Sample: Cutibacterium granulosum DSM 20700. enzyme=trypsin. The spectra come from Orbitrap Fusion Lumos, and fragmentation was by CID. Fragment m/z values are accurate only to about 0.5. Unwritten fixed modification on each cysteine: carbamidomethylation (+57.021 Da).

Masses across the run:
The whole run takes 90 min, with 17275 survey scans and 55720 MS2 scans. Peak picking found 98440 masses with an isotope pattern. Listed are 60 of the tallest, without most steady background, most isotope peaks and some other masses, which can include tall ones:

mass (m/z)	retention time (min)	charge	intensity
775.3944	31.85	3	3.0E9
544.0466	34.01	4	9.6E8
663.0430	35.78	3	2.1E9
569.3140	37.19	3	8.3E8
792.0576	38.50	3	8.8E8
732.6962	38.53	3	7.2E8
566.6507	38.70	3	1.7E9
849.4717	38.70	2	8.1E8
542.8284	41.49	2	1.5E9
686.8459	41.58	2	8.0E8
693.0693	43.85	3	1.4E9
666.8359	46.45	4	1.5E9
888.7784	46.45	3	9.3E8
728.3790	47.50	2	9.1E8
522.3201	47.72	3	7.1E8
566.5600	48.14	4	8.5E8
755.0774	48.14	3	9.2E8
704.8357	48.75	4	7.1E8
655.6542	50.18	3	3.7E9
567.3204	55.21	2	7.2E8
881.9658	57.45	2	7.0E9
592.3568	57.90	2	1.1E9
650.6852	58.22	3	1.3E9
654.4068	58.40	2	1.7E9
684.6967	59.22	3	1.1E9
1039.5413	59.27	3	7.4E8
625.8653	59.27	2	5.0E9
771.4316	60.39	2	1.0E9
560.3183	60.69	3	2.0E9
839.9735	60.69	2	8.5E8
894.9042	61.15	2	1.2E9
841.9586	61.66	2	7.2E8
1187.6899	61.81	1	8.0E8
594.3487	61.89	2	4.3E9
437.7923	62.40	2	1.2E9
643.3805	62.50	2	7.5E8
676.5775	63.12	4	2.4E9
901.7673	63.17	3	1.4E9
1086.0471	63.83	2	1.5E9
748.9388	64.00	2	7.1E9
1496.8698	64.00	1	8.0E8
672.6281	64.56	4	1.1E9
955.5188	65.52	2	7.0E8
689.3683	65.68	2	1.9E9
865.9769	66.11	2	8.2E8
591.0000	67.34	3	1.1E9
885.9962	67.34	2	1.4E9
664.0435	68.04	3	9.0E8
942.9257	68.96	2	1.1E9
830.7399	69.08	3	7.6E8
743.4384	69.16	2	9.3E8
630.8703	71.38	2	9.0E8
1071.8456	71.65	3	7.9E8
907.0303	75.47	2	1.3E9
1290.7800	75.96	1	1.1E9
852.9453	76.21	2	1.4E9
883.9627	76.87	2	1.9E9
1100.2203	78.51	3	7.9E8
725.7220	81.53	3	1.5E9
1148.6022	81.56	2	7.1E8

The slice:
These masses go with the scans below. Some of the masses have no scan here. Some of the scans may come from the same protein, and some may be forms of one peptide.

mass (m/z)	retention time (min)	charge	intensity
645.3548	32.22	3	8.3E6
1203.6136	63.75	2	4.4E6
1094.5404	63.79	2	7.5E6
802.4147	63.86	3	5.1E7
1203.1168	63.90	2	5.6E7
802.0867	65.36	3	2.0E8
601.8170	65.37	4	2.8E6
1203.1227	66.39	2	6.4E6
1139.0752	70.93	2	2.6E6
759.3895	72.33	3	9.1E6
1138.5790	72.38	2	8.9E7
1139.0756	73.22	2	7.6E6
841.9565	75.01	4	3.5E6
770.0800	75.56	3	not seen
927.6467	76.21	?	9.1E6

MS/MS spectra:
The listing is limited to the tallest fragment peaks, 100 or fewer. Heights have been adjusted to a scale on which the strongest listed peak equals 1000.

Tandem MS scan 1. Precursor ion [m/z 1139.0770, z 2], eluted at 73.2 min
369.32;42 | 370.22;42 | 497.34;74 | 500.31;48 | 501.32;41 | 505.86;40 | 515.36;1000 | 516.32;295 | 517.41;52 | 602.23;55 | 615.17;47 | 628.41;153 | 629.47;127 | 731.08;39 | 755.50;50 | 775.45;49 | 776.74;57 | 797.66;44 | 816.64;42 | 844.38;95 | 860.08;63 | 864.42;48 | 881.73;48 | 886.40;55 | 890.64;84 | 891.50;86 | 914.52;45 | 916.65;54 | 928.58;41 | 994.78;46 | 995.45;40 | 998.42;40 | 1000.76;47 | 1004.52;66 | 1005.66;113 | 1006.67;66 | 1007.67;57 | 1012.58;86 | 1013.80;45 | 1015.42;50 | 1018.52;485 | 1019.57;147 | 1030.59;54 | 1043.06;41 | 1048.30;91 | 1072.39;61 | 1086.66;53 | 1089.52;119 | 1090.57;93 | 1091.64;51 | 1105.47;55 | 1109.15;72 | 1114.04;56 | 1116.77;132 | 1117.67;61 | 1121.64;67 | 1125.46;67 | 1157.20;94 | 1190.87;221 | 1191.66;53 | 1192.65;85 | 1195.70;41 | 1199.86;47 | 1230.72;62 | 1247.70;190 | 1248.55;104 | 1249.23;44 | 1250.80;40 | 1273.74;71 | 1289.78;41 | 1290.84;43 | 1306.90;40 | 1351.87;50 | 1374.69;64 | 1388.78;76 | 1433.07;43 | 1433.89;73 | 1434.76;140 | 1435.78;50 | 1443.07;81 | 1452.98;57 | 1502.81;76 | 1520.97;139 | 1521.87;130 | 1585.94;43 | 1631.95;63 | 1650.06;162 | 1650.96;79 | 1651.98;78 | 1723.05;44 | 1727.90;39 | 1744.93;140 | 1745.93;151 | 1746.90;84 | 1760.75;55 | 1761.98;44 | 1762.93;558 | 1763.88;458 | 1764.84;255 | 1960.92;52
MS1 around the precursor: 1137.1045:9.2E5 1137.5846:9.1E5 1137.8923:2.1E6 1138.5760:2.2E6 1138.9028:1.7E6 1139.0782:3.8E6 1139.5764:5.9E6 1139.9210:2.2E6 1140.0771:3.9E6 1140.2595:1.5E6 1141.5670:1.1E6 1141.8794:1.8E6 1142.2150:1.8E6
ID: ASELVEQSWIEN[Deamidated]DFIPTVAK
Estimated confidence: moderate
Competing matches: n/a
Protein: Malate dehydrogenase (H641_08667, U1GAN0), if the peptide is right
Peak annotations:
y5-H2O: 497.34
b5: 500.31
y5: 515.36
y5 isotope: 516.32
y6: 628.41
y7: 775.45
b8: 844.38
y8: 890.64
y9: 1005.66
y9 isotope: 1006.67
b9-H2O: 1012.58
b9: 1030.59
y10-H2O: 1116.77
y11-NH3: 1230.72
y11: 1247.70
y11 isotope: 1248.55
y12: 1433.89
y13: 1520.97
y13 isotope: 1521.87
b14: 1650.06
b14 isotope: 1650.96
b15-H2O: 1744.93
b15: 1762.93
b15 isotope: 1763.88
b17: 1960.92

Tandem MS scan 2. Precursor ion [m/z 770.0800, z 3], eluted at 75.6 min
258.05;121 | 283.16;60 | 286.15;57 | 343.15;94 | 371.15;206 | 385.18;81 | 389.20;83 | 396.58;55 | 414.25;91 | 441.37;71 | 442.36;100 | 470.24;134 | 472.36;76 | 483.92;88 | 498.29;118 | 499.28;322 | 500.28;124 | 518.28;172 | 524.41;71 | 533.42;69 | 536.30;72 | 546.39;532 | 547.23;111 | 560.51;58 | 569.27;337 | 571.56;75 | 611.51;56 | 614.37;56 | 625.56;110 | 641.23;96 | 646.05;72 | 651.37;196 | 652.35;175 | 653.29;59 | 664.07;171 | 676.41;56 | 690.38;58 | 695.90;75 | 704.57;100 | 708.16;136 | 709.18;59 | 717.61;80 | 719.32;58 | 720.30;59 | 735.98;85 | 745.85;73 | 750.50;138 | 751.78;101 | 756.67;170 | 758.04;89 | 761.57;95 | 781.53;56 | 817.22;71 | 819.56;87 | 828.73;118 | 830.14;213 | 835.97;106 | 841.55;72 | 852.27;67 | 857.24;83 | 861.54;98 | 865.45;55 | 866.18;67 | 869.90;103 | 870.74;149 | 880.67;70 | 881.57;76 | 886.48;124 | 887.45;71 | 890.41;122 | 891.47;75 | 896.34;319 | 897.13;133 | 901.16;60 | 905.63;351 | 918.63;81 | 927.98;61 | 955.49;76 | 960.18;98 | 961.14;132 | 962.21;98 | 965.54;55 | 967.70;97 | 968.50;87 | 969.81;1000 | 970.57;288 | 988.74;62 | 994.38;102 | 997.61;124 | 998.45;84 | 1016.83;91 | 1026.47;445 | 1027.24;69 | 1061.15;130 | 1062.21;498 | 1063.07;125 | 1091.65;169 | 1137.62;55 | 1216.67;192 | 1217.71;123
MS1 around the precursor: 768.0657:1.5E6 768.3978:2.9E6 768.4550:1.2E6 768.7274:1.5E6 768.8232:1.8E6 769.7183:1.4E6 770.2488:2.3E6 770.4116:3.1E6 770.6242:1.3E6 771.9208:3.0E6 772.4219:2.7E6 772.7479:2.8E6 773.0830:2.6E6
ID: DAAIFPISVAAELAGMHPQTLR
Estimated confidence: high
Competing matches: n/a
Protein: MerR family transcriptional regulator (H641_04463, U1GJJ8)
Peak annotations:
b3: 258.05
b4: 371.15
y3: 389.20
b5: 518.28
y5: 614.37
y7-NH3: 865.45
y17^2 or b18^2: 896.34
y18^2: 969.81
y19^2: 1026.47

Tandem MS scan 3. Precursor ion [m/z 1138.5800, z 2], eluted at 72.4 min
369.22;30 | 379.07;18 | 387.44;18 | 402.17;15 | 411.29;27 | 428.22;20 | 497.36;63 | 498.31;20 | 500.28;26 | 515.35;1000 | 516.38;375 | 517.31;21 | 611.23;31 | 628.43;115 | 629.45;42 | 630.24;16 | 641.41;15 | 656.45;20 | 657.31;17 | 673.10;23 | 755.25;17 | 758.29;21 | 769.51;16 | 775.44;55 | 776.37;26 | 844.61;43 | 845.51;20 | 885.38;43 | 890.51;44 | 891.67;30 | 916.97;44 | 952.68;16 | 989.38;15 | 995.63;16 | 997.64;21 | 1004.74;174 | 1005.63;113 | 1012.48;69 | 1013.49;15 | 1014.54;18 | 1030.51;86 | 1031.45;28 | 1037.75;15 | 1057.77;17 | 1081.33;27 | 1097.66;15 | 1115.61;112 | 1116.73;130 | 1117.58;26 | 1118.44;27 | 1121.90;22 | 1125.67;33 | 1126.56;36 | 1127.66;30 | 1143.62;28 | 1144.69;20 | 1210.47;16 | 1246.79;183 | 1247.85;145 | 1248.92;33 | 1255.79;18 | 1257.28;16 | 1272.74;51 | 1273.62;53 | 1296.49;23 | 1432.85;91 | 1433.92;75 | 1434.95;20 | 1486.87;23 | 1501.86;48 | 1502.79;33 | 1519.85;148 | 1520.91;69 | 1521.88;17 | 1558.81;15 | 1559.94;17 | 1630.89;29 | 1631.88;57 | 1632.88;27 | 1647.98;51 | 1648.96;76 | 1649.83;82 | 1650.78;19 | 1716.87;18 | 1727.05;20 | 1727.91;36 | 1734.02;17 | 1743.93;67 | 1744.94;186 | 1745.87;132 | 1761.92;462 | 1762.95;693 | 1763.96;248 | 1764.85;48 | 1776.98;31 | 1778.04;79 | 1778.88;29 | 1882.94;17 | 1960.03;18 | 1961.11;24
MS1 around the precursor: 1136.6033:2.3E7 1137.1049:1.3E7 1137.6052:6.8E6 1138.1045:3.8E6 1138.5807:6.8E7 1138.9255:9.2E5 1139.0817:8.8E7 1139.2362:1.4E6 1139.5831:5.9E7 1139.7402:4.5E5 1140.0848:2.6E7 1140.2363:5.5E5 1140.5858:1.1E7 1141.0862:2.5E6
ID: ASELVEQSWIENDFIPTVAK
Estimated confidence: very high
Competing matches: n/a
Protein: Malate dehydrogenase (H641_08667, U1GAN0)
Peak annotations:
y5-H2O: 497.36
b5: 500.28
y5: 515.35
y5 isotope: 516.38
b6-H2O: 611.23
y6: 628.43
y7: 775.44
y7 isotope: 776.37
b8: 844.61
b8 isotope: 845.51
y8: 890.51
y8 isotope: 891.67
y9: 1004.74
y9 isotope: 1005.63
b9-H2O: 1012.48
b9: 1030.51
b9 isotope: 1031.45
y10-H2O or a10: 1115.61
y10-NH3: 1116.73
y10-NH3 isotope: 1117.58
b10-H2O: 1125.67
b10-NH3: 1126.56
b10-NH3 isotope: 1127.66
b10: 1143.62
b10 isotope: 1144.69
y11: 1246.79
y11 isotope: 1247.85
b11: 1272.74
y12: 1432.85
y12 isotope: 1433.92
y13: 1519.85
y13 isotope: 1520.91
b14-NH3: 1631.88
b14-NH3 isotope: 1632.88
y14: 1647.98
b14: 1648.96
b14 isotope: 1649.83
b15-H2O: 1743.93
b15-NH3: 1744.94
b15-NH3 isotope: 1745.87
b15: 1761.92
y15: 1776.98
b17: 1960.03
b17 isotope: 1961.11

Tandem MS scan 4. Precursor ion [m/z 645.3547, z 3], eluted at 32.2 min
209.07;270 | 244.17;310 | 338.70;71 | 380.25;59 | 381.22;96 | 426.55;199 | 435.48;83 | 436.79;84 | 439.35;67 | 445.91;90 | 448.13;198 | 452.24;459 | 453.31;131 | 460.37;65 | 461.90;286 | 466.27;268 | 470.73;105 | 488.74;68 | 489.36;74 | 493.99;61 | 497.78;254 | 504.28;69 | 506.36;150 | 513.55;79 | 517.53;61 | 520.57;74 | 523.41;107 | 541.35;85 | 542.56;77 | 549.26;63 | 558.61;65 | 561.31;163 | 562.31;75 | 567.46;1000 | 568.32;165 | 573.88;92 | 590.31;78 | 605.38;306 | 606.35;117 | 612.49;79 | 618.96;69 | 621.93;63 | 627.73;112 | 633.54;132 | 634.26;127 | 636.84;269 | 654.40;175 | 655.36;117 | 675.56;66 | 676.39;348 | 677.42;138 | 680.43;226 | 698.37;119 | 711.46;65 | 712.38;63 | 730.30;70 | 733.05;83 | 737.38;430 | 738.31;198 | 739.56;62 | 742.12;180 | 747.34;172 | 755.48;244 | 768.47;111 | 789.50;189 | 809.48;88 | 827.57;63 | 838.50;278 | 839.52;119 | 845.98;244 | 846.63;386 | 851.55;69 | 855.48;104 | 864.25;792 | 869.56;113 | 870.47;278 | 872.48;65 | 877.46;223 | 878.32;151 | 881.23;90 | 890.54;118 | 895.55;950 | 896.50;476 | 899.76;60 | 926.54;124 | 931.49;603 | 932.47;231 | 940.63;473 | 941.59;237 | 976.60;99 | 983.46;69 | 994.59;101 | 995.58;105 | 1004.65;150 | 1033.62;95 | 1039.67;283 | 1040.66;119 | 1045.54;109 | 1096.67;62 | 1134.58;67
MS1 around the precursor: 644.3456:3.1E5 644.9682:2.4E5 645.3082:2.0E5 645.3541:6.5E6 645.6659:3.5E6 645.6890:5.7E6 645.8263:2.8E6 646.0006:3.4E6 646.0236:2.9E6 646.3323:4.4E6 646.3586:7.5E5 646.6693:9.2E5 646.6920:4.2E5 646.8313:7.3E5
ID: unknown

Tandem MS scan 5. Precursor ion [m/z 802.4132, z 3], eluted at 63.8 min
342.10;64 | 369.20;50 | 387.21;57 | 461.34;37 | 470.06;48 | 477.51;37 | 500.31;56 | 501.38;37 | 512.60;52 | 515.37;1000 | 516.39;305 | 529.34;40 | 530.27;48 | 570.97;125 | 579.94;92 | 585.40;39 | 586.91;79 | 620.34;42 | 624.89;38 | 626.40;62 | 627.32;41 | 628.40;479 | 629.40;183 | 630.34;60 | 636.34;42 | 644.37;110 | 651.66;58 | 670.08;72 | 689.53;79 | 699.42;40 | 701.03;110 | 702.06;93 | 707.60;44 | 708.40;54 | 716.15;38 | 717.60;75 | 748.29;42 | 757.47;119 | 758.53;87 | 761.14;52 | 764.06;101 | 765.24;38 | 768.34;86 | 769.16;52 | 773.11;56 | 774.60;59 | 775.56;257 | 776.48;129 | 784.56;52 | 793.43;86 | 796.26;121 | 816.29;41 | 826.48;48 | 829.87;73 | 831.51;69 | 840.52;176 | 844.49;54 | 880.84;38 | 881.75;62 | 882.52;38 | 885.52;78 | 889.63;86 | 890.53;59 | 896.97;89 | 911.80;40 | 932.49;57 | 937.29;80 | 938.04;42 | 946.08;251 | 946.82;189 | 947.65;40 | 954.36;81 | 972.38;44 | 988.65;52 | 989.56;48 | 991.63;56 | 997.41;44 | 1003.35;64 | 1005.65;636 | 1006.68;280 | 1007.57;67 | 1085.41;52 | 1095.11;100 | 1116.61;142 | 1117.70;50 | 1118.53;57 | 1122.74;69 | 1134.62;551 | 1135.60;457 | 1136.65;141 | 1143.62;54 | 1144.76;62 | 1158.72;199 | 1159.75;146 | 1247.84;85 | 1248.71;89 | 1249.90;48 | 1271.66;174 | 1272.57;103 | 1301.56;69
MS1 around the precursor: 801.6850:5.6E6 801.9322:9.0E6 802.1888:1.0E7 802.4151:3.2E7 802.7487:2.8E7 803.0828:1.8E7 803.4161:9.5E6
ID: KASELVEQSWIEN[Deamidated]DFIPTVAK
Estimated confidence: very high
Competing matches: n/a
Protein: Malate dehydrogenase (H641_08667, U1GAN0)
Peak annotations:
y5: 515.37
y5 isotope: 516.39
b5: 529.34
b10-H2O^2: 570.97
b10^2: 579.94
y6 or b6: 628.40
b11^2: 636.34
b12^2: 701.03
y12^2: 717.60
b7: 757.47
y7: 775.56
y7 isotope: 776.48
b8: 885.52
y15^2 or b15^2: 889.63
b16^2: 946.08
y9: 1005.65
y9 isotope: 1006.68
y10-H2O: 1116.61
y10-H2O isotope: 1117.70
y10: 1134.62
y10 isotope: 1135.60
b10: 1158.72
b10 isotope: 1159.75
y11: 1247.84
b11: 1271.66
b11 isotope: 1272.57

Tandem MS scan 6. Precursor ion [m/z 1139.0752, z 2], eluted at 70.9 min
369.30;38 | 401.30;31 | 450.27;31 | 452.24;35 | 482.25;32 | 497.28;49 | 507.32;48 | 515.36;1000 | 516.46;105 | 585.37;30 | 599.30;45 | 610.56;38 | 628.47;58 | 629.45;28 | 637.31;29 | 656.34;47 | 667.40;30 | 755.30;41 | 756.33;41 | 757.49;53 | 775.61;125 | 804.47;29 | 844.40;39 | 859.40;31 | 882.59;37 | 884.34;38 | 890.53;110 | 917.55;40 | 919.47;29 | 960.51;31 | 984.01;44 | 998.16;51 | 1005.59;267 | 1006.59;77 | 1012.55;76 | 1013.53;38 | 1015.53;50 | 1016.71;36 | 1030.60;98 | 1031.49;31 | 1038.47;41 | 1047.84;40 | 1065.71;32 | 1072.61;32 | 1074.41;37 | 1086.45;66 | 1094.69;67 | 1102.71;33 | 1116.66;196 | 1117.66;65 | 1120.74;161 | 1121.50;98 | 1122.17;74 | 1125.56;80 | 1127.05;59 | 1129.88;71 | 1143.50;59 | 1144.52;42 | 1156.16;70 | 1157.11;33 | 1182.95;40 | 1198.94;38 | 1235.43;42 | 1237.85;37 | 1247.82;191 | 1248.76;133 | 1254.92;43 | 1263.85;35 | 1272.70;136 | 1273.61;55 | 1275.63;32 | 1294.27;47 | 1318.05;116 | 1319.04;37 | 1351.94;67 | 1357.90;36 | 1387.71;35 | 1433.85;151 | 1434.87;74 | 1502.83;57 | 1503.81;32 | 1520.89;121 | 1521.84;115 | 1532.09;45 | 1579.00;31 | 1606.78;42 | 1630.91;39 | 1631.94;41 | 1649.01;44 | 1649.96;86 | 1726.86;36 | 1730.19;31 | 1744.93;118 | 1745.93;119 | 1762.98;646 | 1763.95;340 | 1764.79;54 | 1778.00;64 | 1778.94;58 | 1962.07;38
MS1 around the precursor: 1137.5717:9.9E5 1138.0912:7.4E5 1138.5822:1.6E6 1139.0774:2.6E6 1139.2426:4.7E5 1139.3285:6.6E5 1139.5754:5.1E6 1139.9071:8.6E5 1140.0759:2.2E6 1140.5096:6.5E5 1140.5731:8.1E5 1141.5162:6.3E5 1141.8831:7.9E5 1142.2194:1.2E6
Against scan 3, the neutral mass is about 0.99 Da heavier. Recurring here: that scan's b9, b11, y5, y6, y7 and y8.
ID: ASELVEQSWIEN[Deamidated]DFIPTVAK
Estimated confidence: very high
Competing matches: n/a
Protein: Malate dehydrogenase (H641_08667, U1GAN0)
Peak annotations:
b4: 401.30
y5: 515.36
y5 isotope: 516.46
y6-H2O: 610.56
y6: 628.47
b6: 629.45
b7: 757.49
y7: 775.61
y8: 890.53
y9: 1005.59
y9 isotope: 1006.59
b9-H2O: 1012.55
b9: 1030.60
b9 isotope: 1031.49
y10-H2O: 1116.66
b10-H2O: 1125.56
y11: 1247.82
y11 isotope: 1248.76
b11: 1272.70
b11 isotope: 1273.61
b12: 1387.71
y12: 1433.85
y12 isotope: 1434.87
y13: 1520.89
y13 isotope: 1521.84
y14-H2O: 1630.91
y14: 1649.01
b14: 1649.96
b15-H2O: 1744.93
b15: 1762.98
b15 isotope: 1763.95
y15: 1778.00
y15 isotope: 1778.94

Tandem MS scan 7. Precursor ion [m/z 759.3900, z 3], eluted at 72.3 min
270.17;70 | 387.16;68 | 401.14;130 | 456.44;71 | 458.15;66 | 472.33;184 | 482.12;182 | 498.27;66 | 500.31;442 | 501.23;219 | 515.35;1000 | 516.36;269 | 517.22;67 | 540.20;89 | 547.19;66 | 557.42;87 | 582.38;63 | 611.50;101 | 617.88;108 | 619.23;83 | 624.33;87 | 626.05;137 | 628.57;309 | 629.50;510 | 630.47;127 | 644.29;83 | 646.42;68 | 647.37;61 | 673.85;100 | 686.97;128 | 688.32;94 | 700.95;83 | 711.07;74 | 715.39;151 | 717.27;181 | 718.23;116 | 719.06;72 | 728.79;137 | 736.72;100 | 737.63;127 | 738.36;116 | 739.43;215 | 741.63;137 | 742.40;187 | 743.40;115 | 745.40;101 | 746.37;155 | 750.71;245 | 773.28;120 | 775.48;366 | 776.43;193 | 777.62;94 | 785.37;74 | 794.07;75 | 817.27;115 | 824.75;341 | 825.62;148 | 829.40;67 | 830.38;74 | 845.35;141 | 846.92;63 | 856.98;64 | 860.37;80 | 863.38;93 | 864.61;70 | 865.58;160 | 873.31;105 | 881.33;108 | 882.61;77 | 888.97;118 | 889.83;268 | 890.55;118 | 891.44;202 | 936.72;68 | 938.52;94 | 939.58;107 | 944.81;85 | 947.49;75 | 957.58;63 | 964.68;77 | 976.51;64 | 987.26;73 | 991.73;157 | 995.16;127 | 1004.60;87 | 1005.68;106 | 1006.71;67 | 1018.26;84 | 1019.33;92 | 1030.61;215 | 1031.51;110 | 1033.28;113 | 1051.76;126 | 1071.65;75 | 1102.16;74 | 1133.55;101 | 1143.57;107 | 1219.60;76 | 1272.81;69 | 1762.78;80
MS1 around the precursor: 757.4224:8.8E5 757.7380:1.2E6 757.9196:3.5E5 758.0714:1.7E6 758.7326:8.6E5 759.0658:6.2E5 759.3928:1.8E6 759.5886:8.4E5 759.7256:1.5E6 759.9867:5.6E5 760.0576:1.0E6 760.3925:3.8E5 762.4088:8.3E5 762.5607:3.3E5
Same neutral mass as scan 3, in a different charge state and at about the same time. Shared peaks include that scan's b9, b10, b11, y5, y6, y7, y8 and y9.
ID: ASELVEQSWIENDFIPTVAK
Estimated confidence: very high
Competing matches: n/a
Protein: Malate dehydrogenase (H641_08667, U1GAN0)
Peak annotations:
b3-H2O: 270.17
b4: 401.14
a5: 472.33
y5-NH3: 498.27
b5: 500.31
y5: 515.35
y5 isotope: 516.36
y6-NH3 or b6-H2O: 611.50
y11^2: 624.33
y6: 628.57
b6: 629.50
b6 isotope: 630.47
y12^2: 717.27
b7-H2O: 739.43
b13-H2O^2: 742.40
y7: 775.48
y7 isotope: 776.43
y14^2: 824.75
y15^2: 888.97
y8: 890.55
y16^2: 938.52
y17^2: 995.16
y9: 1004.60
b9: 1030.61
b9 isotope: 1031.51
y10: 1133.55
b10: 1143.57
b11: 1272.81

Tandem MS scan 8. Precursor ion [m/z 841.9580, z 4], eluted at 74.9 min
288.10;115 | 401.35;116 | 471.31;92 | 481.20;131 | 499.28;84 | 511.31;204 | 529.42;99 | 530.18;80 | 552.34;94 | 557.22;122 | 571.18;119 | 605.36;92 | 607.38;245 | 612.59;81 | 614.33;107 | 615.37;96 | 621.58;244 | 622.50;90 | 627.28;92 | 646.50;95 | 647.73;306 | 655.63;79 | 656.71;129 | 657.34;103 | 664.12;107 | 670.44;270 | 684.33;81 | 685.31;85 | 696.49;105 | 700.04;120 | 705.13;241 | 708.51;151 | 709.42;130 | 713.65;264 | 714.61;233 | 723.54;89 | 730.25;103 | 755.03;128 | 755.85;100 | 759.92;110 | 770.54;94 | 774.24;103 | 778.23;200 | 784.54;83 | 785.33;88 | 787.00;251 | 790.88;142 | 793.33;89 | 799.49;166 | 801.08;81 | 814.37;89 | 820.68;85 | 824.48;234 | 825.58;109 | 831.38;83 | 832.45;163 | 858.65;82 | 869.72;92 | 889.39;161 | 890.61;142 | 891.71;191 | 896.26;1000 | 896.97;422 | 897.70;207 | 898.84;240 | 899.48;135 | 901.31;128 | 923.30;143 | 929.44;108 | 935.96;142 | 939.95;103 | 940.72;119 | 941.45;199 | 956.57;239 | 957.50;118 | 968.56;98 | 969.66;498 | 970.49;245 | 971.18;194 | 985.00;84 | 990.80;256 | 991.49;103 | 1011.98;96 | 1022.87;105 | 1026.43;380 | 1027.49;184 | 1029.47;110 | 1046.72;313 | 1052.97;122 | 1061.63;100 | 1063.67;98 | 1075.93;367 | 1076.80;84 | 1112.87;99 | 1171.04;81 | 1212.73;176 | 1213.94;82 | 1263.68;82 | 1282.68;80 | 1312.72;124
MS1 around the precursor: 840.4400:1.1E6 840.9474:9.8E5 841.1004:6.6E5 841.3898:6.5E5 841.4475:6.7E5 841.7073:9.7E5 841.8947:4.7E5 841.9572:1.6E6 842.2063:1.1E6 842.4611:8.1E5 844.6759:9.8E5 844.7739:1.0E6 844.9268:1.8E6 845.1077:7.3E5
ID: VGATGLATIDRDAAIFPISVAAELAGMHPQTLR with an M+2 precursor
Estimated confidence: very high
Competing matches: n/a
Protein: MerR family transcriptional regulator (H641_04463, U1GJJ8)
Peak annotations:
y2: 288.10
b6: 499.28
b7-H2O: 552.34
y5: 614.33
b13^2: 621.58
b9: 784.54
b16^2: 787.00
y17^2: 896.26
b10: 899.48
y18^2: 969.66
b20^2: 985.00
y19^2: 1026.43
y20^2: 1061.63
b25^2: 1212.73
b14: 1312.72

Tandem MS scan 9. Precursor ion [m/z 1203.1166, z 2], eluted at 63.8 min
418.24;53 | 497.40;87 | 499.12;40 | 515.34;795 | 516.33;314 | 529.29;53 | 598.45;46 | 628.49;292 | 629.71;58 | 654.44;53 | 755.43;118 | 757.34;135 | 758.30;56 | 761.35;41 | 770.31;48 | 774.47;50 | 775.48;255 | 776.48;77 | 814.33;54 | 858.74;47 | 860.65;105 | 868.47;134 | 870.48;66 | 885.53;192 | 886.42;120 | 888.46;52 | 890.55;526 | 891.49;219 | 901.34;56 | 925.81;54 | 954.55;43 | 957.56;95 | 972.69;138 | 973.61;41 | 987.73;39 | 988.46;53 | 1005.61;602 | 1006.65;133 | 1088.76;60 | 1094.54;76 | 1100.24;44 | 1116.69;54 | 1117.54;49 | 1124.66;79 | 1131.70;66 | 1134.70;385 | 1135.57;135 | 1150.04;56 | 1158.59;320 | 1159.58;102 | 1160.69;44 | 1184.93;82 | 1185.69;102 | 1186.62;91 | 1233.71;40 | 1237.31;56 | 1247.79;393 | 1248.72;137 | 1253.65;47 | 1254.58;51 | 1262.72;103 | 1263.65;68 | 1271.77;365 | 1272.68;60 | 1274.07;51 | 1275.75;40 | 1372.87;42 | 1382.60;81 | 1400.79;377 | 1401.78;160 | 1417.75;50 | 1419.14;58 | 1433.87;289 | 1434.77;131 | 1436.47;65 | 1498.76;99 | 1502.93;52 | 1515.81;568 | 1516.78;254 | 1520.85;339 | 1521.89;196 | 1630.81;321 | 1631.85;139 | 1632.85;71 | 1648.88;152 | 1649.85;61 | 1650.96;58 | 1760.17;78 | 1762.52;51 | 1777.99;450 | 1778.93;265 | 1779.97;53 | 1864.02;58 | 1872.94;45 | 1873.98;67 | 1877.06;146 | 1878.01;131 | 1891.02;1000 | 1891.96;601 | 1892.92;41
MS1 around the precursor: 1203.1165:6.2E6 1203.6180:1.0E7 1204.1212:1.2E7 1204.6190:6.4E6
Same neutral mass as scan 5, at another charge and at about the same time. Shared peaks include that scan's b8, b10, b11, y5, y7, y9, y10 and y11.
ID: KASELVEQSWIEN[Deamidated]DFIPTVAK
Estimated confidence: very high
Competing matches: n/a
Protein: Malate dehydrogenase (H641_08667, U1GAN0)
Peak annotations:
y4: 418.24
y5-H2O: 497.40
y5: 515.34
y5 isotope: 516.33
b5: 529.29
y6 or b6: 628.49
b7: 757.34
b7 isotope: 758.30
y7: 775.48
y7 isotope: 776.48
b8-NH3: 868.47
b8: 885.53
b8 isotope: 886.42
y8: 890.55
y8 isotope: 891.49
b9-H2O: 954.55
b9: 972.69
b9 isotope: 973.61
y9: 1005.61
y9 isotope: 1006.65
y10-H2O: 1116.69
y10: 1134.70
y10 isotope: 1135.57
b10: 1158.59
b10 isotope: 1159.58
y11: 1247.79
y11 isotope: 1248.72
b11-H2O: 1253.65
b11: 1271.77
b11 isotope: 1272.68
a12: 1372.87
b12: 1400.79
b12 isotope: 1401.78
y12: 1433.87
y12 isotope: 1434.77
b13-NH3: 1498.76
y13-H2O: 1502.93
b13: 1515.81
b13 isotope: 1516.78
y13: 1520.85
y13 isotope: 1521.89
b14: 1630.81
y14: 1648.88
y14 isotope: 1649.85
y15: 1777.99
y15 isotope: 1778.93
b16-H2O: 1872.94
b16-NH3: 1873.98
y16: 1877.06
y16 isotope: 1878.01
b16: 1891.02
b16 isotope: 1891.96

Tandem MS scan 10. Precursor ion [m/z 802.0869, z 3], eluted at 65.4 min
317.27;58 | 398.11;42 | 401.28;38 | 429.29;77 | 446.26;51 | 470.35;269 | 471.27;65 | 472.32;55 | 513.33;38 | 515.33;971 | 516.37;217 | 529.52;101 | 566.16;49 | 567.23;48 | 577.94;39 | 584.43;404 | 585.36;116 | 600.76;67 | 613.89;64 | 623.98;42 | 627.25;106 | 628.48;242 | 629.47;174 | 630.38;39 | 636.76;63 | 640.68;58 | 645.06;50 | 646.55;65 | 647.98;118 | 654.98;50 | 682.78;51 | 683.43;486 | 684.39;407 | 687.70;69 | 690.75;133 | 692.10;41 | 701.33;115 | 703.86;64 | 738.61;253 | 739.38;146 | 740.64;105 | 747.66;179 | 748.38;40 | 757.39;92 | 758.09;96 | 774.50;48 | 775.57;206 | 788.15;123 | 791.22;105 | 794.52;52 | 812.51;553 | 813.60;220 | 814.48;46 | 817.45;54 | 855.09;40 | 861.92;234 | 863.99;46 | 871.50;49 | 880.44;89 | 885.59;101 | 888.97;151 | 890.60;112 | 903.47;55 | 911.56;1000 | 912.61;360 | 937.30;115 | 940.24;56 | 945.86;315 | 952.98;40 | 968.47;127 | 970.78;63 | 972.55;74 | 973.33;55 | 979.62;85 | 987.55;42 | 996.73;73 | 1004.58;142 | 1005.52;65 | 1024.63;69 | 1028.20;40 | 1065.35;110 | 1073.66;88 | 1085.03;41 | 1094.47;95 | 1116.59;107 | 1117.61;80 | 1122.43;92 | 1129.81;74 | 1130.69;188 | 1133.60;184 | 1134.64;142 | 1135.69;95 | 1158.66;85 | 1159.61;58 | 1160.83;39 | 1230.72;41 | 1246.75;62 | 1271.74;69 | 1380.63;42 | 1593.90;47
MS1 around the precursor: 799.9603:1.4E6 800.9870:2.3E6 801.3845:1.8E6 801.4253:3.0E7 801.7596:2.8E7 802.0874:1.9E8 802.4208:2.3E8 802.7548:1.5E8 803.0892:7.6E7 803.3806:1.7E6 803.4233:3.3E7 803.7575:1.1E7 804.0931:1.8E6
Compared with scan 5, the neutral mass is about 0.98 Da lighter. Shared peaks include scan 5's b7, b8, b10, b11, b12^2, b16^2, y5 and y7.
ID: KASELVEQSWIENDFIPTVAK
Estimated confidence: very high
Competing matches: n/a
Protein: Malate dehydrogenase (H641_08667, U1GAN0)
Peak annotations:
y3: 317.27
y4-NH3: 401.28
y5: 515.33
y5 isotope: 516.37
y11^2: 623.98
y6: 628.48
b12^2: 701.33
b7: 757.39
b13^2: 758.09
y7: 775.57
b8: 885.59
y15^2 or b15^2: 888.97
y8: 890.60
b16^2: 945.86
b9: 972.55
y9-NH3: 987.55
y9: 1004.58
y9 isotope: 1005.52
y10-NH3: 1116.59
y10-NH3 isotope: 1117.61
y10: 1133.60
y10 isotope: 1134.64
b10: 1158.66
b10 isotope: 1159.61
y11: 1246.75
b11: 1271.74

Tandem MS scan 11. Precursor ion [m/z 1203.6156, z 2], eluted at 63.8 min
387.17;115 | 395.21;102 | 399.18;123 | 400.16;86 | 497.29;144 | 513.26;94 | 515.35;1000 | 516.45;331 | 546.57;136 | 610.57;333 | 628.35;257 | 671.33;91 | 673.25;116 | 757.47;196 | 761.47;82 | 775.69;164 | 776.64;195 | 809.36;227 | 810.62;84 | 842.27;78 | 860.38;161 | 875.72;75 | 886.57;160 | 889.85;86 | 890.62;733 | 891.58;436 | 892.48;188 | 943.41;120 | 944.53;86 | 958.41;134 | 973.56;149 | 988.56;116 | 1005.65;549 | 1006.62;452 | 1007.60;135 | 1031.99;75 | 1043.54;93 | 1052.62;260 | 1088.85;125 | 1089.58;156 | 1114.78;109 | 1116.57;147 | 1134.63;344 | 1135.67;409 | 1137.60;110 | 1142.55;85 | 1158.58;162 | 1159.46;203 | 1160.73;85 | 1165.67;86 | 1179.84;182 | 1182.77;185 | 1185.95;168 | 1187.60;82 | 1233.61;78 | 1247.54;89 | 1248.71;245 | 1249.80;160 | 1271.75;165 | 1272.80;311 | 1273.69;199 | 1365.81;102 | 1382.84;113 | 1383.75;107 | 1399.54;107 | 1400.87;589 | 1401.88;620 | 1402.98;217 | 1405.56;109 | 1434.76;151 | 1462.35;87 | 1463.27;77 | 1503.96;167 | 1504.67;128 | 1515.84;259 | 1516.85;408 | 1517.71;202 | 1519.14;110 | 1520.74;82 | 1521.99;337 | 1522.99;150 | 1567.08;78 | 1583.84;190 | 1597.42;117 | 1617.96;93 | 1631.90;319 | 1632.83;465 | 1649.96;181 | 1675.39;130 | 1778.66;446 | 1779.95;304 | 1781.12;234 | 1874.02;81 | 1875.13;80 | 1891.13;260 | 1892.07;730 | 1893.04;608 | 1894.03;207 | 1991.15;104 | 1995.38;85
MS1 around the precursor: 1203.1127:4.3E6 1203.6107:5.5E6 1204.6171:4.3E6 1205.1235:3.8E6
Compared with scan 9, this peptide measures about 1.00 Da heavier. The peaks in common include that scan's b7, y5, y7, y8, y9, y10, y11 and y13.
ID: KASELVEQ[Deamidated]SWIEN[Deamidated]DFIPTVAK
Estimated confidence: high
Competing matches: n/a
Protein: Malate dehydrogenase (H641_08667, U1GAN0)
Peak annotations:
b4-NH3: 399.18
y5: 515.35
y5 isotope: 516.45
b6-H2O or y6-H2O: 610.57
b6 or y6: 628.35
b7: 757.47
y7: 775.69
b8: 886.57
y8: 890.62
y8 isotope: 891.58
b9: 973.56
y9-NH3: 988.56
y9: 1005.65
y10: 1134.63
b10-NH3: 1142.55
y11: 1247.54
b11: 1272.80
b11 isotope: 1273.69
b12: 1401.88
b12 isotope: 1402.98
b13: 1516.85
b13 isotope: 1517.71
y13: 1520.74
b14: 1631.90
y14: 1649.96
y15 or b15: 1778.66
b16-H2O: 1874.02
b16-H2O isotope: 1875.13
b16: 1892.07
b16 isotope: 1893.04
y17: 1991.15

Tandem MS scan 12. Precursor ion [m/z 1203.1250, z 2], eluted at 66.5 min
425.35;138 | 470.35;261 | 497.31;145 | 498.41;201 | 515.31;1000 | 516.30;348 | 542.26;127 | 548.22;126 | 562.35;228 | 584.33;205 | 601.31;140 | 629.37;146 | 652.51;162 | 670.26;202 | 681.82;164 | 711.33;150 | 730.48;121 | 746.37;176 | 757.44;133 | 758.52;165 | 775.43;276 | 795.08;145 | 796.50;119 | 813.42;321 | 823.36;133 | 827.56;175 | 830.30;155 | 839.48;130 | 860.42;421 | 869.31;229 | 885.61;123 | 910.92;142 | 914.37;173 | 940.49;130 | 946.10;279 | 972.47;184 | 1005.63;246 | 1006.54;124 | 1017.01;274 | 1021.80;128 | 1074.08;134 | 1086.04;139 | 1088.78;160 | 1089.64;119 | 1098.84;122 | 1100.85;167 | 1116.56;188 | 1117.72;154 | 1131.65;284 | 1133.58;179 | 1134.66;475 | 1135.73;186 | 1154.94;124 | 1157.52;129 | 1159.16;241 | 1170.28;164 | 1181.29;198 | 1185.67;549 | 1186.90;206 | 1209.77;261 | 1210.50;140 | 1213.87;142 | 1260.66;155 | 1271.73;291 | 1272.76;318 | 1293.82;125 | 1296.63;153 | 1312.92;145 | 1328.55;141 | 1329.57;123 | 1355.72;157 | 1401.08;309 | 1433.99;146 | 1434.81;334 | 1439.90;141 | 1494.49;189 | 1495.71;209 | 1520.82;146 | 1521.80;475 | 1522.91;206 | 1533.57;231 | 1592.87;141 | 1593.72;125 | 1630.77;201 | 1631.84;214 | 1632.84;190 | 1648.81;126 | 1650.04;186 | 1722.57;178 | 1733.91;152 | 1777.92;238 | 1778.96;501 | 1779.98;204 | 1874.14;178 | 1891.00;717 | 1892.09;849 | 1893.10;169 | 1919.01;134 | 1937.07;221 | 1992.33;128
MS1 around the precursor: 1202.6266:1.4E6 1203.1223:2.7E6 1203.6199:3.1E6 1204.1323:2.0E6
Same precursor as scan 9, but 3 min later. The peaks in common include that scan's b14, b16, y5, y7, y9, y10, y13 and y14.
ID: KASELVEQSWIEN[Deamidated]DFIPTVAK
Estimated confidence: moderate
Competing matches: n/a
Protein: Malate dehydrogenase (H641_08667, U1GAN0), if the peptide is right
Peak annotations:
y5-NH3: 498.41
y5: 515.31
y5 isotope: 516.30
b7: 757.44
y7-NH3 or b13^2: 758.52
y7: 775.43
b8: 885.61
b9: 972.47
y9: 1005.63
y9 isotope: 1006.54
y10: 1134.66
y10 isotope: 1135.73
b11: 1271.73
y13: 1520.82
b14: 1630.77
y14: 1648.81
y15 or b15: 1777.92
b16: 1891.00
b16 isotope: 1892.09

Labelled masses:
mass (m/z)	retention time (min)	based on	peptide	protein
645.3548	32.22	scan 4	unknown	-
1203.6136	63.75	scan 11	KASELVEQ[Deamidated]SWIEN[Deamidated]DFIPTVAK	Malate dehydrogenase (U1GAN0)
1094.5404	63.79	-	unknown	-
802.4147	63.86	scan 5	KASELVEQSWIEN[Deamidated]DFIPTVAK	Malate dehydrogenase (U1GAN0)
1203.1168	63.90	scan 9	KASELVEQSWIEN[Deamidated]DFIPTVAK	Malate dehydrogenase (U1GAN0)
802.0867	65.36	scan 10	KASELVEQSWIENDFIPTVAK	Malate dehydrogenase (U1GAN0)
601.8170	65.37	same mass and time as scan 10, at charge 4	KASELVEQSWIENDFIPTVAK	Malate dehydrogenase (U1GAN0)
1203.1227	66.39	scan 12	KASELVEQSWIEN[Deamidated]DFIPTVAK (uncertain)	Malate dehydrogenase (U1GAN0), if the peptide is right
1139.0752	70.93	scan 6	ASELVEQSWIEN[Deamidated]DFIPTVAK	Malate dehydrogenase (U1GAN0)
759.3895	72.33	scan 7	ASELVEQSWIENDFIPTVAK	Malate dehydrogenase (U1GAN0)
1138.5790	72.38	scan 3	ASELVEQSWIENDFIPTVAK	Malate dehydrogenase (U1GAN0)
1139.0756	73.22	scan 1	ASELVEQSWIEN[Deamidated]DFIPTVAK (uncertain)	Malate dehydrogenase (U1GAN0), if the peptide is right
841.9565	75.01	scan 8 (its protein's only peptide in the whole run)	VGATGLATIDRDAAIFPISVAAELAGMHPQTLR with an M+2 precursor	MerR family transcriptional regulator (U1GJJ8) (rests on one peptide)
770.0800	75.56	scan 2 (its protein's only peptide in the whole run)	DAAIFPISVAAELAGMHPQTLR	MerR family transcriptional regulator (U1GJJ8) (rests on one peptide)
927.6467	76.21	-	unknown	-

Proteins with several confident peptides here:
- Scans 2 and 8: 2 peptides of MerR family transcriptional regulator (H641_04463, U1GJJ8). These scans cover residues 7-39 of its 151 residues.
- Scans 3, 5, 6, 7, 9, 10 and 11: 2 peptides of Malate dehydrogenase (H641_08667, U1GAN0). These scans cover residues 215-235 of its 338 residues. Scans 1 and 12 may belong here too.